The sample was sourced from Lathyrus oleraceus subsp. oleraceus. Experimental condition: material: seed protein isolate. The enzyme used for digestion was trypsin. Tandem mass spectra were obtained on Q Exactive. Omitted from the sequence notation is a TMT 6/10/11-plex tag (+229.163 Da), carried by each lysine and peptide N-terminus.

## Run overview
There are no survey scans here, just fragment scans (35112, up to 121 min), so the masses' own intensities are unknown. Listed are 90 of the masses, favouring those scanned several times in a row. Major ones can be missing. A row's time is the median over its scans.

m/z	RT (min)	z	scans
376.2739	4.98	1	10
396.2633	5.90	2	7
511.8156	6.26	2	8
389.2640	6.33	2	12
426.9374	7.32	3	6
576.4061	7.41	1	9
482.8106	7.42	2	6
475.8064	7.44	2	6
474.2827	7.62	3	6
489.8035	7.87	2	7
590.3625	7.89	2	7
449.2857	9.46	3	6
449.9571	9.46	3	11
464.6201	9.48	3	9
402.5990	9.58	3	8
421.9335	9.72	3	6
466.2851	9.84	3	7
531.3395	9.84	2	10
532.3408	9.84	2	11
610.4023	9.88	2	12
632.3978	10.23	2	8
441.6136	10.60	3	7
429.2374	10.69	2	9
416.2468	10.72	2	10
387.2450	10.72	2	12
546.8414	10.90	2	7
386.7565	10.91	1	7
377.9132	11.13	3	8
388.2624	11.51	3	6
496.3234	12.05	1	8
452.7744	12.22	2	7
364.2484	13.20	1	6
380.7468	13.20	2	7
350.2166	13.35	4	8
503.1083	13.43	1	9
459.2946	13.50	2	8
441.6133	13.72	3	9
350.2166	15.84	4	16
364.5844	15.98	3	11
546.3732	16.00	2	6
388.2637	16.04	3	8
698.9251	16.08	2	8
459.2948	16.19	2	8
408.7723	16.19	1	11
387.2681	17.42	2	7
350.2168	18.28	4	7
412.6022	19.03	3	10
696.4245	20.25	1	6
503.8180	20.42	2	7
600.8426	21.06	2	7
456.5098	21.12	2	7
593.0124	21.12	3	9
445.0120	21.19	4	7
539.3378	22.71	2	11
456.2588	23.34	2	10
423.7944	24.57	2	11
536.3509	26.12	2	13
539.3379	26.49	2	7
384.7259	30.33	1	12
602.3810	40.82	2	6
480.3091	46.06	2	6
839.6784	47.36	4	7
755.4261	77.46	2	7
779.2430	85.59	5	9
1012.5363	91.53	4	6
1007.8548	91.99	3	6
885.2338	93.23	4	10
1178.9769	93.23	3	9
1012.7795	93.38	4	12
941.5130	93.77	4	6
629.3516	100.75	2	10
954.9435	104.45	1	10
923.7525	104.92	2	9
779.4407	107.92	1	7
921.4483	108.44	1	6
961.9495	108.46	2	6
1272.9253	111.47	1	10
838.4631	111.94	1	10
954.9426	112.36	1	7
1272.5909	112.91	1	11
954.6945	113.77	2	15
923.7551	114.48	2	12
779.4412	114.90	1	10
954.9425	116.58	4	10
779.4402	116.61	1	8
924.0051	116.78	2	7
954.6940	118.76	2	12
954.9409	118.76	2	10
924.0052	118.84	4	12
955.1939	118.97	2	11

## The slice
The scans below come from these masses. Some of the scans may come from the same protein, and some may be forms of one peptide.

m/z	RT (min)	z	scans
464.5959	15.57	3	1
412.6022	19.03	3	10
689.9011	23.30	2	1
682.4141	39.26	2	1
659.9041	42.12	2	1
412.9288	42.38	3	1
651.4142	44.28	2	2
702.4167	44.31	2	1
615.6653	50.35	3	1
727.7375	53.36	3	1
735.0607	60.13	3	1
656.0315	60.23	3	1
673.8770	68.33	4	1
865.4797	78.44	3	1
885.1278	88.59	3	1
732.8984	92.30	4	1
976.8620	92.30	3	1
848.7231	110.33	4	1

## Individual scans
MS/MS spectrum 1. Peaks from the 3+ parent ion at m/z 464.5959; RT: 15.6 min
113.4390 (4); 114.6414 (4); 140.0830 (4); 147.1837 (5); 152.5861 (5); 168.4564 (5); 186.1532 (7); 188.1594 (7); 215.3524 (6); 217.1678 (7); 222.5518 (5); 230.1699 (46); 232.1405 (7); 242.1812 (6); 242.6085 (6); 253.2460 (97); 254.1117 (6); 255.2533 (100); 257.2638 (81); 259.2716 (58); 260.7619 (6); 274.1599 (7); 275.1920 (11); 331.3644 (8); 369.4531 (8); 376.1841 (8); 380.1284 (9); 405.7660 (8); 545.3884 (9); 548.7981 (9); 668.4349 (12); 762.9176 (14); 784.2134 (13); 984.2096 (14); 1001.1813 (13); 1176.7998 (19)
Fragment ions: nothing assigned
Leading candidate: no peptide assigned

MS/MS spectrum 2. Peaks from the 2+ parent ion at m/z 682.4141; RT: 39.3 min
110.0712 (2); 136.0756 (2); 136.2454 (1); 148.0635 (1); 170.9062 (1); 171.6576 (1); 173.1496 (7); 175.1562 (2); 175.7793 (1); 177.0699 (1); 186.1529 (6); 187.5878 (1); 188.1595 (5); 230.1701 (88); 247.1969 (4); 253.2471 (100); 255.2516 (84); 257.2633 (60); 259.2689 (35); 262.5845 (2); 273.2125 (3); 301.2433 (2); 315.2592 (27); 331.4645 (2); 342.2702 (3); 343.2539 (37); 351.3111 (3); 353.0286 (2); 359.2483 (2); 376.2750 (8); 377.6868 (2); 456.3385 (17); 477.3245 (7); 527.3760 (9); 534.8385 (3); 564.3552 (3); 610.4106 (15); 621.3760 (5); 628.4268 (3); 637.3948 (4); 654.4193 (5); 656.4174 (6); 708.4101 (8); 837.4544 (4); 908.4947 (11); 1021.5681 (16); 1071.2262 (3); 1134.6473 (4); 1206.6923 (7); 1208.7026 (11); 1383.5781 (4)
Fragment ions: intact tag = 230.1701 | a1 = 315.2592 | b1 = 343.2539 | y1-NH3 = 359.2483 | y1 = 376.2750 | b2 = 456.3385 | y2 = 477.3245 | b3 = 527.3760 | y3 = 564.3552 | y4 = 621.3760 | a4 = 628.4268 | b4 = 656.4174 | y5 = 708.4101 | y6 = 837.4544 | y7 = 908.4947 | y8 = 1021.5681
Leading candidate: IIAESGSTK
Probability: 99%
From: Stachyose synthase (STS1, Q93XK2)

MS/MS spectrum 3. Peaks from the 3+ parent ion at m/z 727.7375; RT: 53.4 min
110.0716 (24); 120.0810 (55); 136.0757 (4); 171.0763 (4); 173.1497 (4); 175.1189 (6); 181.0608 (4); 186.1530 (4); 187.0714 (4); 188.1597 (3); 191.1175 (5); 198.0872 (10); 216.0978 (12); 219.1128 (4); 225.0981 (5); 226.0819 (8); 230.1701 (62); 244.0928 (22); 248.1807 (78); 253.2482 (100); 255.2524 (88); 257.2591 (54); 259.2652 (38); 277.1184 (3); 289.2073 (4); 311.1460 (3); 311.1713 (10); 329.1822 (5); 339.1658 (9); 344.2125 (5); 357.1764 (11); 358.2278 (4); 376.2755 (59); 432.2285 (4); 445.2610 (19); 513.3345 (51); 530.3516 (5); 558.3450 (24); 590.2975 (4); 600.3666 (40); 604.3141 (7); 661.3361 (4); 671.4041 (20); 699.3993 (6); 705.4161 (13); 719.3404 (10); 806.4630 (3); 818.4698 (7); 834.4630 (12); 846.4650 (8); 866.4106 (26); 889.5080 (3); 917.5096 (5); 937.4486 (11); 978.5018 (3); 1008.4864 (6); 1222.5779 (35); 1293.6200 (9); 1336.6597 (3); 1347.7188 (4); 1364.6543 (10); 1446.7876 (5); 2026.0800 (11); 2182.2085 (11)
Fragment ions: immonium F = 120.0810 | y1 = 175.1189 | intact tag = 230.1701 | a1 = 289.2073 | b4 = 604.3141 | b9 = 1347.7188 | b10 = 1446.7876
Leading candidate: STADEAGKEVVTNVFR
Probability: 30%
Alternative assignments: something unlisted 70%
From: Succinate dehydrogenase subunit 5, mitochondrial (KIW84_060315, A0A9D5A0T2), if the peptide is right

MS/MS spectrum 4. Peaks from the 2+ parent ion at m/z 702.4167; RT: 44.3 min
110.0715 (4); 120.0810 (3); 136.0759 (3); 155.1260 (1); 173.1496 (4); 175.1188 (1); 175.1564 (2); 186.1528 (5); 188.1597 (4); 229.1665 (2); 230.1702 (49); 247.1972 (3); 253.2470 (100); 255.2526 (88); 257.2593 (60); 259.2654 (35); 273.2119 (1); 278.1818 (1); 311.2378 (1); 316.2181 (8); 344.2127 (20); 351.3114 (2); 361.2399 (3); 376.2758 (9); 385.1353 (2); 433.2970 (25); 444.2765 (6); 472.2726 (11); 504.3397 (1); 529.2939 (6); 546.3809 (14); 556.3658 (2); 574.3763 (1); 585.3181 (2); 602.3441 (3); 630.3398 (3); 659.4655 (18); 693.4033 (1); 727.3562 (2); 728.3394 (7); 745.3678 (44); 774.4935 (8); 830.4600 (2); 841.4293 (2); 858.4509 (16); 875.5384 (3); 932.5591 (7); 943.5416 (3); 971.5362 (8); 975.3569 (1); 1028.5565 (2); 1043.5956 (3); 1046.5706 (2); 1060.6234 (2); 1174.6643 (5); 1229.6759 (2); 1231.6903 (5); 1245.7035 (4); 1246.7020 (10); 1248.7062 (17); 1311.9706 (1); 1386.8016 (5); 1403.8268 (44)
Fragment ions: intact tag = 230.1702 | a1 = 316.2181 | b1 = 344.2127 | y1 = 376.2758 | y2 = 433.2970 | a2 = 444.2765 | b2 = 472.2726 | b3 = 529.2939 | y3 = 546.3809 | a4 = 602.3441 | b4 = 630.3398 | y4 = 659.4655 | b5-H2O = 727.3562 | b5-NH3 = 728.3394 | b5 = 745.3678 | y5 = 774.4935 | a6 = 830.4600 | b6-NH3 = 841.4293 | b6 = 858.4509 | y6 = 875.5384 | y7 = 932.5591 | a7 = 943.5416 | b7 = 971.5362 | b8 = 1028.5565 | y8-NH3 = 1043.5956 | y8 = 1060.6234 | precursor = 1403.8268
Leading candidate: NQGTDLLGK
Probability: 99%
From: glutathione transferase (KIW84_055426, A0A9D5AFS8)

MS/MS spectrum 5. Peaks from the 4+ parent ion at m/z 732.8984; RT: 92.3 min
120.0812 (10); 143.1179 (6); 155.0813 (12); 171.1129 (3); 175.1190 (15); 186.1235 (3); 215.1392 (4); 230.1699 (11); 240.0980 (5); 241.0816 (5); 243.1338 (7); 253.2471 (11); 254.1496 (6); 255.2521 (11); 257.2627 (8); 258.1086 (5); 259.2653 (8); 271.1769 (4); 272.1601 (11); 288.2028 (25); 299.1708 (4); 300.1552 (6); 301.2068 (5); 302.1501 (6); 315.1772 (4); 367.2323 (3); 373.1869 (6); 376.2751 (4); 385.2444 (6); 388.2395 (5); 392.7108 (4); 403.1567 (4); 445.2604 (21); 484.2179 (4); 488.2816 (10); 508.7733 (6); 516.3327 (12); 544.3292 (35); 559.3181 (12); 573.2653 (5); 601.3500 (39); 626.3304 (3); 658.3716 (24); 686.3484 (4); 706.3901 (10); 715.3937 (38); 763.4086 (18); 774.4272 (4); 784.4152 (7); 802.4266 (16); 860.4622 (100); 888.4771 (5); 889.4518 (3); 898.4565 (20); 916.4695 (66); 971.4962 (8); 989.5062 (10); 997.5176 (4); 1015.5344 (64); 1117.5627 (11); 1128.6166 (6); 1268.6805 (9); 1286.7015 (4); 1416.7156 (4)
Fragment ions: immonium F = 120.0812 | int GL-CO = 143.1179 | int PG = 155.0813 | int GL = 171.1129 | y1 = 175.1190 | int LT = 215.1392 | intact tag = 230.1699 | int QE-H2O = 240.0980 | int IE = 243.1338 | int LTG-H2O = 254.1496 | int QE = 258.1086 | y2-NH3 = 271.1769 | int LTG = 272.1601 | y2 = 288.2028 | int GLQ = 299.1708 | int IEG = 300.1552 | b1 = 301.2068 | int PGF = 302.1501 | int PGFA = 373.1869 | int LTGL = 385.2444 | b2 = 388.2395 | b3 = 445.2604 | y4 = 488.2816 | a4 = 516.3327 | b4 = 544.3292 | y5 = 559.3181 | int PGFAAE = 573.2653 | b5 = 601.3500 | b6 = 658.3716 | y6 = 706.3901 | b7 = 715.3937 | y7 = 763.4086 | a8 = 774.4272 | b8-H2O = 784.4152 | b8 = 802.4266 | y8 = 860.4622 | a9 = 888.4771 | b9-H2O = 898.4565 | b9 = 916.4695 | y9-H2O = 971.4962 | y9 = 989.5062 | b10-H2O = 997.5176 | b10 = 1015.5344 | y10 = 1117.5627 | b11 = 1128.6166 | b13-H2O = 1268.6805 | y13 = 1416.7156
Leading candidate: ASGVGGGSNVLTGLIEGLQEPGFAAELR
Probability: 99%
From: phosphoglucomutase (alpha-D-glucose-1,6-bisphosphate-dependent) (KIW84_064953, A0A9D4WFG3)

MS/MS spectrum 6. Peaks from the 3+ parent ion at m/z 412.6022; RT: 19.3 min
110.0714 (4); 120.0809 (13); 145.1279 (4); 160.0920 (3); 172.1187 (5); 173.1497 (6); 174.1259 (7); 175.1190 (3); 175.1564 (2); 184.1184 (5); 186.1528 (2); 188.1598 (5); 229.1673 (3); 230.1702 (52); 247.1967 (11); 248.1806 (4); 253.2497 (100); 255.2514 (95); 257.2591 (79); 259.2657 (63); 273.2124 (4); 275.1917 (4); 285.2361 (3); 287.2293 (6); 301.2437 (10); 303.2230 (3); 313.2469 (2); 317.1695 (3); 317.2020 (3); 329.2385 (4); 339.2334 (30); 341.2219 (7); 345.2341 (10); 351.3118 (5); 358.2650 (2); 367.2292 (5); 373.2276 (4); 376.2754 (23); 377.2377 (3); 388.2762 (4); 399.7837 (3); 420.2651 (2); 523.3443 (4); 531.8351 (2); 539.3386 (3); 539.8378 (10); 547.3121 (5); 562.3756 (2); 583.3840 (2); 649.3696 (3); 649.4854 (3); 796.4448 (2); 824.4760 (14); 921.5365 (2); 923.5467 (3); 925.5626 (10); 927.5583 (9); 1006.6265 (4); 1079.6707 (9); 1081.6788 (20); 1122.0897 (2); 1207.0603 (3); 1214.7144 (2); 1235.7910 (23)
Fragment ions: nothing assigned
Leading candidate: none found

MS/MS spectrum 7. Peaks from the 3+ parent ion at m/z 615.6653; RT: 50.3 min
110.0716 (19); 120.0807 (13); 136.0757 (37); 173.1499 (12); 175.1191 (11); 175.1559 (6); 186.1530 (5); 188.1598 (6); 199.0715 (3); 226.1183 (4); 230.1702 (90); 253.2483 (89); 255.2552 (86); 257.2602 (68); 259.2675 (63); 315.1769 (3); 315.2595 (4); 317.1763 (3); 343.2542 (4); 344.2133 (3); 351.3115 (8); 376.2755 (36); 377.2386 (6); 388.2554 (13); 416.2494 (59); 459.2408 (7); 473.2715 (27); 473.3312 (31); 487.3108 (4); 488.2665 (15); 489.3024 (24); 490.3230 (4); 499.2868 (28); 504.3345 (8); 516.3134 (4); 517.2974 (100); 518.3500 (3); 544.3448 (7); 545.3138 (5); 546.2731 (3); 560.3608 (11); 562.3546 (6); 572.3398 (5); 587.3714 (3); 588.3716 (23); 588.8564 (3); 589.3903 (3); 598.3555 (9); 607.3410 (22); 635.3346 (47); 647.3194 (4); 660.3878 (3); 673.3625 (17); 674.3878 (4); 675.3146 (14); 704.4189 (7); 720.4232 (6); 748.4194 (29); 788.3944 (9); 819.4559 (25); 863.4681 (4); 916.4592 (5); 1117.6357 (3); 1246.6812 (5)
Fragment ions: immonium F = 120.0807 | immonium Y = 136.0757 | intact tag = 230.1702 | b2 = 344.2133 | y1 = 376.2755 | y2 = 473.3312 | b4 = 488.2665 | y3 = 560.3608 | a5 = 607.3410 | b5 = 635.3346 | a6 = 720.4232 | b6 = 748.4194 | b7 = 819.4559 | y6 = 863.4681
Leading candidate: GGGSFLAYSSESPK
Probability: 99%
From: Stachyose synthase (STS1, Q93XK2)

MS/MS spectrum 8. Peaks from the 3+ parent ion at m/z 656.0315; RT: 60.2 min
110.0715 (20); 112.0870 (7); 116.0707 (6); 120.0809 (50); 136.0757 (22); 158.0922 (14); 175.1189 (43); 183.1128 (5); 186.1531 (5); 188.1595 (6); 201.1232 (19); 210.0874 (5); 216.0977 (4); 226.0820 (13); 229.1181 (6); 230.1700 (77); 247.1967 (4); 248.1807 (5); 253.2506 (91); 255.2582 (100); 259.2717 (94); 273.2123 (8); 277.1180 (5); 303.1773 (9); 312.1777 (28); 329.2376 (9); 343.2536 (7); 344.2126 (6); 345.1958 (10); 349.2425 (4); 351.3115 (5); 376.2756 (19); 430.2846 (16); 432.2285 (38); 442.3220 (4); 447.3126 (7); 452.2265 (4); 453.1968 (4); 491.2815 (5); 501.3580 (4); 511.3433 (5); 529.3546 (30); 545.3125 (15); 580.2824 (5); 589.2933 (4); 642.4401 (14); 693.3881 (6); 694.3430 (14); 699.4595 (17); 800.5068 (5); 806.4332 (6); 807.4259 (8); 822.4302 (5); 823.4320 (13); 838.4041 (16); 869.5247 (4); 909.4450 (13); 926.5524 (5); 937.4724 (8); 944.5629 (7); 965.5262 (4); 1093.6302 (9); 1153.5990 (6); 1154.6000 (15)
Fragment ions: immonium R-NH3 = 112.0870 | immonium Y = 136.0757 | y1-NH3 = 158.0922 | y1 = 175.1189 | int AGS = 216.0977 | intact tag = 230.1700 | y2 = 303.1773 | b1 = 329.2376 | b2 = 430.2846 | a3 = 501.3580 | b3-H2O = 511.3433 | b3 = 529.3546 | b4 = 642.4401 | y5 = 694.3430 | b5 = 699.4595 | b6 = 800.5068 | y7 = 838.4041 | b7-H2O = 869.5247 | y8 = 909.4450 | b8-H2O = 926.5524 | b8 = 944.5629
Leading candidate: VTVLGTSGLAGSYVEQR
Probability: 99%
From: Succinate dehydrogenase subunit 5, mitochondrial (KIW84_060315, A0A9D5A0T2)

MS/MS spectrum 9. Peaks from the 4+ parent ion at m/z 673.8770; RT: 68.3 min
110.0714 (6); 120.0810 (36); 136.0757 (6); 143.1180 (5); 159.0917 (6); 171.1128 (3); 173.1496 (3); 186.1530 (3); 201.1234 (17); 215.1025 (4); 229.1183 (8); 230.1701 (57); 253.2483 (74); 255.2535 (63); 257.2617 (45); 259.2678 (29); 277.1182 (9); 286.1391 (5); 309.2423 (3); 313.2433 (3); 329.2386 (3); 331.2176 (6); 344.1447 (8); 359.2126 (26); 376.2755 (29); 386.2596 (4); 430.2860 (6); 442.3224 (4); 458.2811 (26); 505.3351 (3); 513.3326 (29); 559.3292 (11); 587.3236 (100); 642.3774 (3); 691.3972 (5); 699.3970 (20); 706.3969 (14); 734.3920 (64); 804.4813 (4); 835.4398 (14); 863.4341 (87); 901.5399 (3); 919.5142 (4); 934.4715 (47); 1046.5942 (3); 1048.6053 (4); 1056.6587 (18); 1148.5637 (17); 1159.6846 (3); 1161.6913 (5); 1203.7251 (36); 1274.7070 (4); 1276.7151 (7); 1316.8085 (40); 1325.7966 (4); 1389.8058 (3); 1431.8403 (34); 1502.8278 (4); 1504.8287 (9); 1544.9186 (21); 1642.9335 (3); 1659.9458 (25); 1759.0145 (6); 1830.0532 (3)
Fragment ions: immonium H = 110.0714 | immonium F = 120.0810 | int AV-CO = 143.1180 | int AV = 171.1128 | int VE-CO = 201.1234 | int VD = 215.1025 | int VE = 229.1183 | intact tag = 230.1701 | int EF = 277.1182 | int AVD = 286.1391 | a1 = 331.2176 | int DID = 344.1447 | b1 = 359.2126 | y1 = 376.2755 | a2 = 430.2860 | b2 = 458.2811 | int FK = 505.3351 | y2 = 513.3326 | a3 = 559.3292 | b3 = 587.3236 | y3 = 642.3774 | int FKGE = 691.3972 | y4 = 699.3970 | a4 = 706.3969 | b4 = 734.3920 | a5 = 835.4398 | b5 = 863.4341 | b6 = 934.4715 | y5 = 1056.6587 | b8 = 1148.5637 | y6 = 1203.7251 | y7 = 1316.8085 | y8 = 1431.8403 | y9 = 1544.9186 | y10-NH3 = 1642.9335 | y10 = 1659.9458 | y11 = 1759.0145 | y12 = 1830.0532
Leading candidate: EVEFEAVDIDIFKGEHK
Probability: 99%
From: glutathione transferase (KIW84_055426, A0A9D5AFS8)

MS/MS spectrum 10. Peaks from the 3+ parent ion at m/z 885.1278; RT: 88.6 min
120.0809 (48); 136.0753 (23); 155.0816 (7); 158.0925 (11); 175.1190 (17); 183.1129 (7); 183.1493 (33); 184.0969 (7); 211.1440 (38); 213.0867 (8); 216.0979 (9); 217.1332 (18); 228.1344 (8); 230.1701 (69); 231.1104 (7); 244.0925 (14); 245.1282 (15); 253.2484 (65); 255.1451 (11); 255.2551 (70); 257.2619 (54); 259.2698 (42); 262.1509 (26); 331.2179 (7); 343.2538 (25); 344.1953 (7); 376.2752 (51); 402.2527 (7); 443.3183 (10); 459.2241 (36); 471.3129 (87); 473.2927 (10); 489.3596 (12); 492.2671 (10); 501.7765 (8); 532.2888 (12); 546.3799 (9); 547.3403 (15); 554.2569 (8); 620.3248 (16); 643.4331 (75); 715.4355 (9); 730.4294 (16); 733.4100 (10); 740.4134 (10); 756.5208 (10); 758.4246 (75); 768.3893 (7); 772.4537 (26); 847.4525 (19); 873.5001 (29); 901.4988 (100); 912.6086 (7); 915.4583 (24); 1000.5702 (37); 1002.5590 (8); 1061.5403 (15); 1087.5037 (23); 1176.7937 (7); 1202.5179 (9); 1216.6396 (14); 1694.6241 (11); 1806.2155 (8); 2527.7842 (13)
Fragment ions: immonium F = 120.0809 | immonium Y = 136.0753 | y1-NH3 = 158.0925 | y1 = 175.1190 | intact tag = 230.1701 | y2 = 262.1509 | b1 = 343.2538 | a2 = 443.3183 | b2 = 471.3129 | y4 = 554.2569 | b4 = 715.4355 | y6 = 768.3893 | b5 = 772.4537 | a6 = 873.5001 | b6 = 901.4988 | y7 = 915.4583 | b7 = 1000.5702 | y9 = 1087.5037
Leading candidate: LQPFGEVPLIQDGDFTLYESR
Probability: 99%
From: a variant or close relative of glutathione transferase (KIW84_055426, A0A9D5AFS8)

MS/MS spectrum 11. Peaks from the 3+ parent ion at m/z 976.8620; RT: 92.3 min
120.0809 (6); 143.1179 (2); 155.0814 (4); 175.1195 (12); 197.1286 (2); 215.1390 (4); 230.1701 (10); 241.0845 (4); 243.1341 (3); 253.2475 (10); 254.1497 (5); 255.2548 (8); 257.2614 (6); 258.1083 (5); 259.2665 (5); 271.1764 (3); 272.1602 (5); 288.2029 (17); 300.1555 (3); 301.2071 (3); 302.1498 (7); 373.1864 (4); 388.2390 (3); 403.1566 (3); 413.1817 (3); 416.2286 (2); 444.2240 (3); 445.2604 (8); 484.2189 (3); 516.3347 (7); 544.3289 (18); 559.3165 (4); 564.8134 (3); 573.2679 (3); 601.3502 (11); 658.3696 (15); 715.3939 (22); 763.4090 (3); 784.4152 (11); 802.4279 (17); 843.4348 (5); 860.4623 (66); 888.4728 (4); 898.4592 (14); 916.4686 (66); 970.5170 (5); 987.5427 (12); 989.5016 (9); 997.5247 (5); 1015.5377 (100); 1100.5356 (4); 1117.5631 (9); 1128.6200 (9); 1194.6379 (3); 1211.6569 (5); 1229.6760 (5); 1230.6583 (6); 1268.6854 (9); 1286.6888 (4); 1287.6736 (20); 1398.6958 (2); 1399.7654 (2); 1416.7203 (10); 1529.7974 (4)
Same neutral mass as scan 5, at another charge and at about the same time. The peaks in common include that scan's y1, y2, y5, y7, y8, y9, y10 and y13.
Fragment ions: immonium F = 120.0809 | int PG = 155.0814 | y1 = 175.1195 | int LT-H2O = 197.1286 | int LT = 215.1390 | intact tag = 230.1701 | int IE = 243.1341 | int LTG-H2O = 254.1497 | int QE = 258.1083 | y2-NH3 = 271.1764 | int LTG = 272.1602 | y2 = 288.2029 | int IEG = 300.1555 | b1 = 301.2071 | int PGF = 302.1498 | int PGFA = 373.1864 | b2 = 388.2390 | int PGFAA = 444.2240 | b3 = 445.2604 | a4 = 516.3347 | b4 = 544.3289 | y5 = 559.3165 | int PGFAAE = 573.2679 | b5 = 601.3502 | b6 = 658.3696 | b7 = 715.3939 | y7 = 763.4090 | b8-H2O = 784.4152 | b8 = 802.4279 | y8-NH3 = 843.4348 | y8 = 860.4623 | a9 = 888.4728 | b9-H2O = 898.4592 | b9 = 916.4686 | a10 = 987.5427 | y9 = 989.5016 | b10-H2O = 997.5247 | b10 = 1015.5377 | y10-NH3 = 1100.5356 | y10 = 1117.5631 | b11 = 1128.6200 | b12-H2O = 1211.6569 | b12 = 1229.6760 | y11 = 1230.6583 | b13-H2O = 1268.6854 | b13 = 1286.6888 | y12 = 1287.6736 | y13-H2O = 1398.6958 | b14 = 1399.7654 | y13 = 1416.7203 | y14 = 1529.7974
Leading candidate: ASGVGGGSNVLTGLIEGLQEPGFAAELR
Probability: 99%
From: phosphoglucomutase (alpha-D-glucose-1,6-bisphosphate-dependent) (KIW84_064953, A0A9D4WFG3)

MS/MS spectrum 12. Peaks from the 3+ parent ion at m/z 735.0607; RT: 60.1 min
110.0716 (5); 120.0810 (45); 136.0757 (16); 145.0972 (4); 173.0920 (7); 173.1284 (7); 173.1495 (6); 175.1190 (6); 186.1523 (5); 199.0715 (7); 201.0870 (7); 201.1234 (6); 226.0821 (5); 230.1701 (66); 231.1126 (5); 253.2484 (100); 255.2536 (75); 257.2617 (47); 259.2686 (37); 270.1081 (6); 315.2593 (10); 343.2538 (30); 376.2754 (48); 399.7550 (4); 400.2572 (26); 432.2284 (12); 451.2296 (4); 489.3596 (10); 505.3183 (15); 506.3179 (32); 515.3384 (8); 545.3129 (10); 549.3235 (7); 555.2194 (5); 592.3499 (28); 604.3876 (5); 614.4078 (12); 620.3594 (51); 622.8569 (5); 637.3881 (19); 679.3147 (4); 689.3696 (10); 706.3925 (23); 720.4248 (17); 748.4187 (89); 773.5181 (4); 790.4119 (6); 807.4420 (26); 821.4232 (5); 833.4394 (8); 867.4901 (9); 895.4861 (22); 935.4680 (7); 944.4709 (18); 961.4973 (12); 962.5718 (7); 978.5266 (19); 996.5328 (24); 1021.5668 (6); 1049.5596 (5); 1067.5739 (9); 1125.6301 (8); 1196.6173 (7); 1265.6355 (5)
Fragment ions: immonium F = 120.0810 | immonium Y = 136.0757 | int TA-CO = 145.0972 | int TA = 173.0920 | int SL-CO = 173.1284 | int AE = 201.0870 | int SL = 201.1234 | intact tag = 230.1701 | a1 = 315.2593 | b1 = 343.2538 | y1 = 376.2754 | y2 = 505.3183 | b2 = 506.3179 | y3 = 592.3499 | b3 = 620.3594 | y4-NH3 = 689.3696 | y4 = 706.3925 | a4 = 720.4248 | b4 = 748.4187 | y5-NH3 = 790.4119 | y5 = 807.4420 | a5 = 867.4901 | b5 = 895.4861 | b6-H2O = 978.5266 | b6 = 996.5328 | b7-H2O = 1049.5596 | b7 = 1067.5739 | b8 = 1196.6173 | b9-H2O = 1265.6355
Leading candidate: LYNQFTAESLTNSEK
Probability: 99%
From: phosphoglucomutase (alpha-D-glucose-1,6-bisphosphate-dependent) (KIW84_064953, A0A9D4WFG3)

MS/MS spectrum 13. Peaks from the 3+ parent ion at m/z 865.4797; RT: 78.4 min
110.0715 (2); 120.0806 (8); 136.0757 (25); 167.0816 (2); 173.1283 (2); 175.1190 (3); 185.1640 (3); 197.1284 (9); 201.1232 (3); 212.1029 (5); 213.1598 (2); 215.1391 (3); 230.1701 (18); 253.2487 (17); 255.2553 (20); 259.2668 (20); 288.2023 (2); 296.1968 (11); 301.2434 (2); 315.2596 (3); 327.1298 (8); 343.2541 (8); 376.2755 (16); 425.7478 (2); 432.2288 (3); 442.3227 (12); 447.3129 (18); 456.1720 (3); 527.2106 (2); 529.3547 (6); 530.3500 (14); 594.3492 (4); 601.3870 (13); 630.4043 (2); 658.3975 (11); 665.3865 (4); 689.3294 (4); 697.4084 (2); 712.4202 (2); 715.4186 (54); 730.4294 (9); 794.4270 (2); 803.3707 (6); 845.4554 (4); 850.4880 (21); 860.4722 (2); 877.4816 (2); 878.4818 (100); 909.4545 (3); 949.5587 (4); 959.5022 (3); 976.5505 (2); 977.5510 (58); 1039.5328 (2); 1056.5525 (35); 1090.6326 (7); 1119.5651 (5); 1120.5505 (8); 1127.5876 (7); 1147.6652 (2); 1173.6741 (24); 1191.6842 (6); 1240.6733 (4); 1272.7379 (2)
Fragment ions: immonium Y = 136.0757 | int TV-CO = 173.1283 | int VL-CO = 185.1640 | int LT-H2O = 197.1284 | int TV = 201.1232 | int PN = 212.1029 | int VL = 213.1598 | int LT = 215.1391 | intact tag = 230.1701 | a1 = 315.2596 | int PND = 327.1298 | b1 = 343.2541 | y1 = 376.2755 | b2 = 442.3227 | y2 = 447.3129 | int PNDE = 456.1720 | int PNDEA = 527.2106 | b3 = 529.3547 | y3-CH4SO = 530.3500 | y3 = 594.3492 | y4-CH4SO = 601.3870 | a4 = 630.4043 | b4 = 658.3975 | y4 = 665.3865 | b5-H2O = 697.4084 | b5 = 715.4186 | y5-CH4SO = 730.4294 | y5 = 794.4270 | y6-CH4SO = 845.4554 | a6 = 850.4880 | b6-H2O = 860.4722 | b6 = 878.4818 | y6 = 909.4545 | a7 = 949.5587 | y7-CH4SO = 959.5022 | b7 = 977.5510 | y8-CH4SO = 1056.5525 | b8 = 1090.6326 | y8 = 1120.5505 | y9-CH4SO = 1127.5876 | b9-H2O = 1173.6741 | b9 = 1191.6842 | y10-CH4SO = 1240.6733 | b10-H2O = 1272.7379
Leading candidate: LVSEGYVLTVLAPNDEAM[Oxidation]AK
Probability: 99%
From: Fasciclin-like arabinogalactan protein 17 (KIW84_031157, A0A9D5AX43)

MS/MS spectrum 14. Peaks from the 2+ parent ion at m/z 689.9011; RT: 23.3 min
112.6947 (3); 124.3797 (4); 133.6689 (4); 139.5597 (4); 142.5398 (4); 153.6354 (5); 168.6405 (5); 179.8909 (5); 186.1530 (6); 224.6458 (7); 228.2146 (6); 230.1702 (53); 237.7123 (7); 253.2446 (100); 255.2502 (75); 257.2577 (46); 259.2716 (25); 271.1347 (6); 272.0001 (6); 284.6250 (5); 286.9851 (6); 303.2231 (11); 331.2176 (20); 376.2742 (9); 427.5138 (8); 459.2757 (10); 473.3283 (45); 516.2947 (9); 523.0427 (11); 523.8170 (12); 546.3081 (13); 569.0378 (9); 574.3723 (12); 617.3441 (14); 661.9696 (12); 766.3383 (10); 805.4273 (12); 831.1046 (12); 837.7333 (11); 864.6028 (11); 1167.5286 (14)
Fragment ions: intact tag = 230.1702 | a1 = 303.2231 | b1 = 331.2176 | y1 = 376.2742 | b2 = 459.2757 | y2 = 473.3283 | b3 = 546.3081 | y3 = 574.3723 | b4 = 617.3441 | b6 = 805.4273
Leading candidate: TQSASTTPK
Probability: 95%
From: Histone H2A (KIW84_057372, A0A9D4X0V2)

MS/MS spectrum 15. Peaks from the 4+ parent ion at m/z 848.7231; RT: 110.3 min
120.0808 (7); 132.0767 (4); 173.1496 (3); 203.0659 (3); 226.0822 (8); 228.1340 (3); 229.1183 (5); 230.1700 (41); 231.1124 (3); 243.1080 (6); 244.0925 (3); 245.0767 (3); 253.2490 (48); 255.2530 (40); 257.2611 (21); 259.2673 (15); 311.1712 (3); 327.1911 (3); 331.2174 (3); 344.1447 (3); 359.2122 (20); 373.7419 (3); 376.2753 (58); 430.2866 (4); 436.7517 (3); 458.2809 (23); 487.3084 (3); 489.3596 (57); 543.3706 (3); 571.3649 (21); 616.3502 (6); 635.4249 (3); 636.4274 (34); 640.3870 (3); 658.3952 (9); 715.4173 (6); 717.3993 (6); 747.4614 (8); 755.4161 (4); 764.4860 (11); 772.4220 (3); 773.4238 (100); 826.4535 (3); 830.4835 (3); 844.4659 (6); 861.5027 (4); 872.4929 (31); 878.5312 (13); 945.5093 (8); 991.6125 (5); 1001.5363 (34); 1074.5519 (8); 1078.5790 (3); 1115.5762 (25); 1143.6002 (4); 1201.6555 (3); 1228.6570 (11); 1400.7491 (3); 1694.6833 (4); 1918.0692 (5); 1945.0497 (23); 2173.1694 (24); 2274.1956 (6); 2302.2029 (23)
Fragment ions: immonium F = 120.0808 | int SD = 203.0659 | int EN-H2O = 226.0822 | int NL = 228.1340 | int VE = 229.1183 | intact tag = 230.1700 | int NQ = 243.1080 | int EN = 244.0925 | int DE = 245.0767 | a1 = 331.2174 | int DVE = 344.1447 | b1 = 359.2122 | y1 = 376.2753 | a2 = 430.2866 | b2 = 458.2809 | int EK = 487.3084 | y2 = 489.3596 | a3 = 543.3706 | b3 = 571.3649 | int EEK = 616.3502 | y3 = 636.4274 | b4-H2O = 640.3870 | b4 = 658.3952 | y10-H2O^2+ = 715.4173 | int TEEK = 717.3993 | y4-NH3 = 747.4614 | b5-H2O = 755.4161 | y4 = 764.4860 | b5 = 773.4238 | precursor-NH3^4+ = 844.4659 | y5-NH3 = 861.5027 | b6 = 872.4929 | y5 = 878.5312 | y6 = 991.6125 | b7 = 1001.5363 | b15-NH3^2+ = 1078.5790 | b8 = 1115.5762 | b9 = 1228.6570 | b13 = 1945.0497 | b15 = 2173.1694 | a16 = 2274.1956 | b16 = 2302.2029
Leading candidate: EVLSDVENLTEEKIDEVLNQFLK
Probability: 99%
From: Short-chain dehydrogenase/reductase (KIW84_045182, A0A9D4XKH2)

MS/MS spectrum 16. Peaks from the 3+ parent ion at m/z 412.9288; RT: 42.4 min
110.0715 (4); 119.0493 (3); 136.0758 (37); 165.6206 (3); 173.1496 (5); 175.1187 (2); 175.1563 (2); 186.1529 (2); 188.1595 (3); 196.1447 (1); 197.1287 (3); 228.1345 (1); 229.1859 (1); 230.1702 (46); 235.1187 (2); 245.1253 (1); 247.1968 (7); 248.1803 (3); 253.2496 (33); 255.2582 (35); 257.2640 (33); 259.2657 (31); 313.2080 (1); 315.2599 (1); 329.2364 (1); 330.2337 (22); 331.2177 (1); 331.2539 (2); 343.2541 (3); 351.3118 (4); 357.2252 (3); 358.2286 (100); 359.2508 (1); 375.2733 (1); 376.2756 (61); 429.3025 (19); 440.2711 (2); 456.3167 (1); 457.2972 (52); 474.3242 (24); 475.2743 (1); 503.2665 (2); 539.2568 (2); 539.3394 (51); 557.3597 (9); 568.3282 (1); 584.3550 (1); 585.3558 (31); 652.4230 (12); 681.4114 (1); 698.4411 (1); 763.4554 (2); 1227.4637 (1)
Fragment ions: nothing assigned
Leading candidate: no peptide assigned

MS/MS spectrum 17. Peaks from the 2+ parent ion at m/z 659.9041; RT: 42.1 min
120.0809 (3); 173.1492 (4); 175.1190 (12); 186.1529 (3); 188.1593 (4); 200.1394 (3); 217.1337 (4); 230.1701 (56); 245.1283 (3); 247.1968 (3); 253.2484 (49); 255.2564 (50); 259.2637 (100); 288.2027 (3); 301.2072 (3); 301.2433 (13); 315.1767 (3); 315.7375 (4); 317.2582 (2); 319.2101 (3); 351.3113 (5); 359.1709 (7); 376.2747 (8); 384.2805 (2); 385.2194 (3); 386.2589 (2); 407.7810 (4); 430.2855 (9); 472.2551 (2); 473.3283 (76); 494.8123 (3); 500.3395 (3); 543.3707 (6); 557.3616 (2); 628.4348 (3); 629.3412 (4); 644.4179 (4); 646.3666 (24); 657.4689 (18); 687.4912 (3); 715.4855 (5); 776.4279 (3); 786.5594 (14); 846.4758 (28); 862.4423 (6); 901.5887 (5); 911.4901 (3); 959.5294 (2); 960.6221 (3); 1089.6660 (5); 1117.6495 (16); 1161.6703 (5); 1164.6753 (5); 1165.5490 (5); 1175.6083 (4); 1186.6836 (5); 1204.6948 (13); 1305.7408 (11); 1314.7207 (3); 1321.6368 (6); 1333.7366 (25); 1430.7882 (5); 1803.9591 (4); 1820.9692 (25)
Fragment ions: intact tag = 230.1701 | a1 = 301.2433 | y1 = 376.2747 | b2 = 430.2855 | y2 = 473.3283 | b3 = 543.3707 | b4 = 644.4179 | y5 = 776.4279 | b6 = 846.4758
Leading candidate: VTLTSDPK
Probability: 98%
From: Ubiquitin-fold modifier 1 (KIW84_022410, A0A9D4YAE4)

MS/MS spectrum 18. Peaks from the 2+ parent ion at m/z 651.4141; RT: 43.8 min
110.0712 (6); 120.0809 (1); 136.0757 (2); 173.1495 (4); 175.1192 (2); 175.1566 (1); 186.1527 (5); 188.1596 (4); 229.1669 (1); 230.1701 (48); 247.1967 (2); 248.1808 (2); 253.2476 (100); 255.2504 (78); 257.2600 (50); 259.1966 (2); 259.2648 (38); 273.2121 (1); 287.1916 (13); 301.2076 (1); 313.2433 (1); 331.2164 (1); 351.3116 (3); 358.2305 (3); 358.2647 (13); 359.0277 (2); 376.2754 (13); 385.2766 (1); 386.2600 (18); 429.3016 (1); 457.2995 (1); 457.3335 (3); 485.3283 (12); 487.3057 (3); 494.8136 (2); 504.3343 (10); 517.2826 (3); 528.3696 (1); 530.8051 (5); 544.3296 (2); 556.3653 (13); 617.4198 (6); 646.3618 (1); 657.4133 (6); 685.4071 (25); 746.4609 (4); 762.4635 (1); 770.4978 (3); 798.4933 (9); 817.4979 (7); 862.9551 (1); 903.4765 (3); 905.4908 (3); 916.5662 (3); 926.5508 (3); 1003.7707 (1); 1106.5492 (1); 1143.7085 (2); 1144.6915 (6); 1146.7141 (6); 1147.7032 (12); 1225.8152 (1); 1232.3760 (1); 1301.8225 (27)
Fragment ions: intact tag = 230.1701 | a1 = 259.1966 | b1 = 287.1916 | a2 = 358.2647 | y1 = 376.2754 | b2 = 386.2600 | a3 = 457.3335 | b3 = 485.3283 | y2-NH3 = 487.3057 | y2 = 504.3343 | a4 = 528.3696 | b4 = 556.3653 | y3 = 617.4198 | a5 = 657.4133 | b5 = 685.4071 | y4 = 746.4609 | a6 = 770.4978 | b6 = 798.4933 | y5 = 817.4979 | y6 = 916.5662 | b7 = 926.5508 | precursor = 1301.8225
Leading candidate: GVVAEIQK
Probability: 99%
From: 3-hydroxyisobutyryl-CoA hydrolase (KIW84_070375, A0A9D4VHU9)

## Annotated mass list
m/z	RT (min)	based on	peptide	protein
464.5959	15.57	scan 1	unassigned	-
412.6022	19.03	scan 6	unassigned	-
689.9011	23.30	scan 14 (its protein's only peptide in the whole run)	TQSASTTPK	Histone H2A (A0A9D4X0V2) (rests on one peptide)
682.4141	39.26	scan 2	IIAESGSTK	STS1
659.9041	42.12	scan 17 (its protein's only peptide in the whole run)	VTLTSDPK	Ubiquitin-fold modifier 1 (A0A9D4YAE4) (rests on one peptide)
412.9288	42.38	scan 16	unassigned	-
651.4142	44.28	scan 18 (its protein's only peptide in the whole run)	GVVAEIQK	3-hydroxyisobutyryl-CoA hydrolase (A0A9D4VHU9) (rests on one peptide)
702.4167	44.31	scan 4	NQGTDLLGK	glutathione transferase (A0A9D5AFS8)
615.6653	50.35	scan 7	GGGSFLAYSSESPK	STS1
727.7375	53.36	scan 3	STADEAGKEVVTNVFR (only a guess)	Succinate dehydrogenase subunit 5, mitochondrial (A0A9D5A0T2), if the peptide is right
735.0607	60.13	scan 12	LYNQFTAESLTNSEK	phosphoglucomutase (alpha-D-glucose-1,6-bisphosphate-dependent) (A0A9D4WFG3)
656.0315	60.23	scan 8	VTVLGTSGLAGSYVEQR	Succinate dehydrogenase subunit 5, mitochondrial (A0A9D5A0T2)
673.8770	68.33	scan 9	EVEFEAVDIDIFKGEHK	glutathione transferase (A0A9D5AFS8)
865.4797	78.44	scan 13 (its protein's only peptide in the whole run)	LVSEGYVLTVLAPNDEAM[Oxidation]AK	Fasciclin-like arabinogalactan protein 17 (A0A9D5AX43) (rests on one peptide)
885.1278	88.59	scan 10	LQPFGEVPLIQDGDFTLYESR	a variant or close relative of glutathione transferase (A0A9D5AFS8)
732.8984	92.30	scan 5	ASGVGGGSNVLTGLIEGLQEPGFAAELR	phosphoglucomutase (alpha-D-glucose-1,6-bisphosphate-dependent) (A0A9D4WFG3)
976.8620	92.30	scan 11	ASGVGGGSNVLTGLIEGLQEPGFAAELR	phosphoglucomutase (alpha-D-glucose-1,6-bisphosphate-dependent) (A0A9D4WFG3)
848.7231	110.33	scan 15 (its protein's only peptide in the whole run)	EVLSDVENLTEEKIDEVLNQFLK	Short-chain dehydrogenase/reductase (A0A9D4XKH2) (rests on one peptide)

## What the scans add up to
- Scans 2 and 7: 2 peptides of Stachyose synthase (STS1, Q93XK2). These scans cover residues 162-170 and 801-814 of its 853 residues.
- Scans 4, 9 and 10: 3 peptides of glutathione transferase (KIW84_055426, A0A9D5AFS8) or of its close relatives.
- Scans 5, 11 and 12: 2 peptides of phosphoglucomutase (alpha-D-glucose-1,6-bisphosphate-dependent) (KIW84_064953, A0A9D4WFG3). These scans cover residues 168-182 and 410-437 of its 543 residues.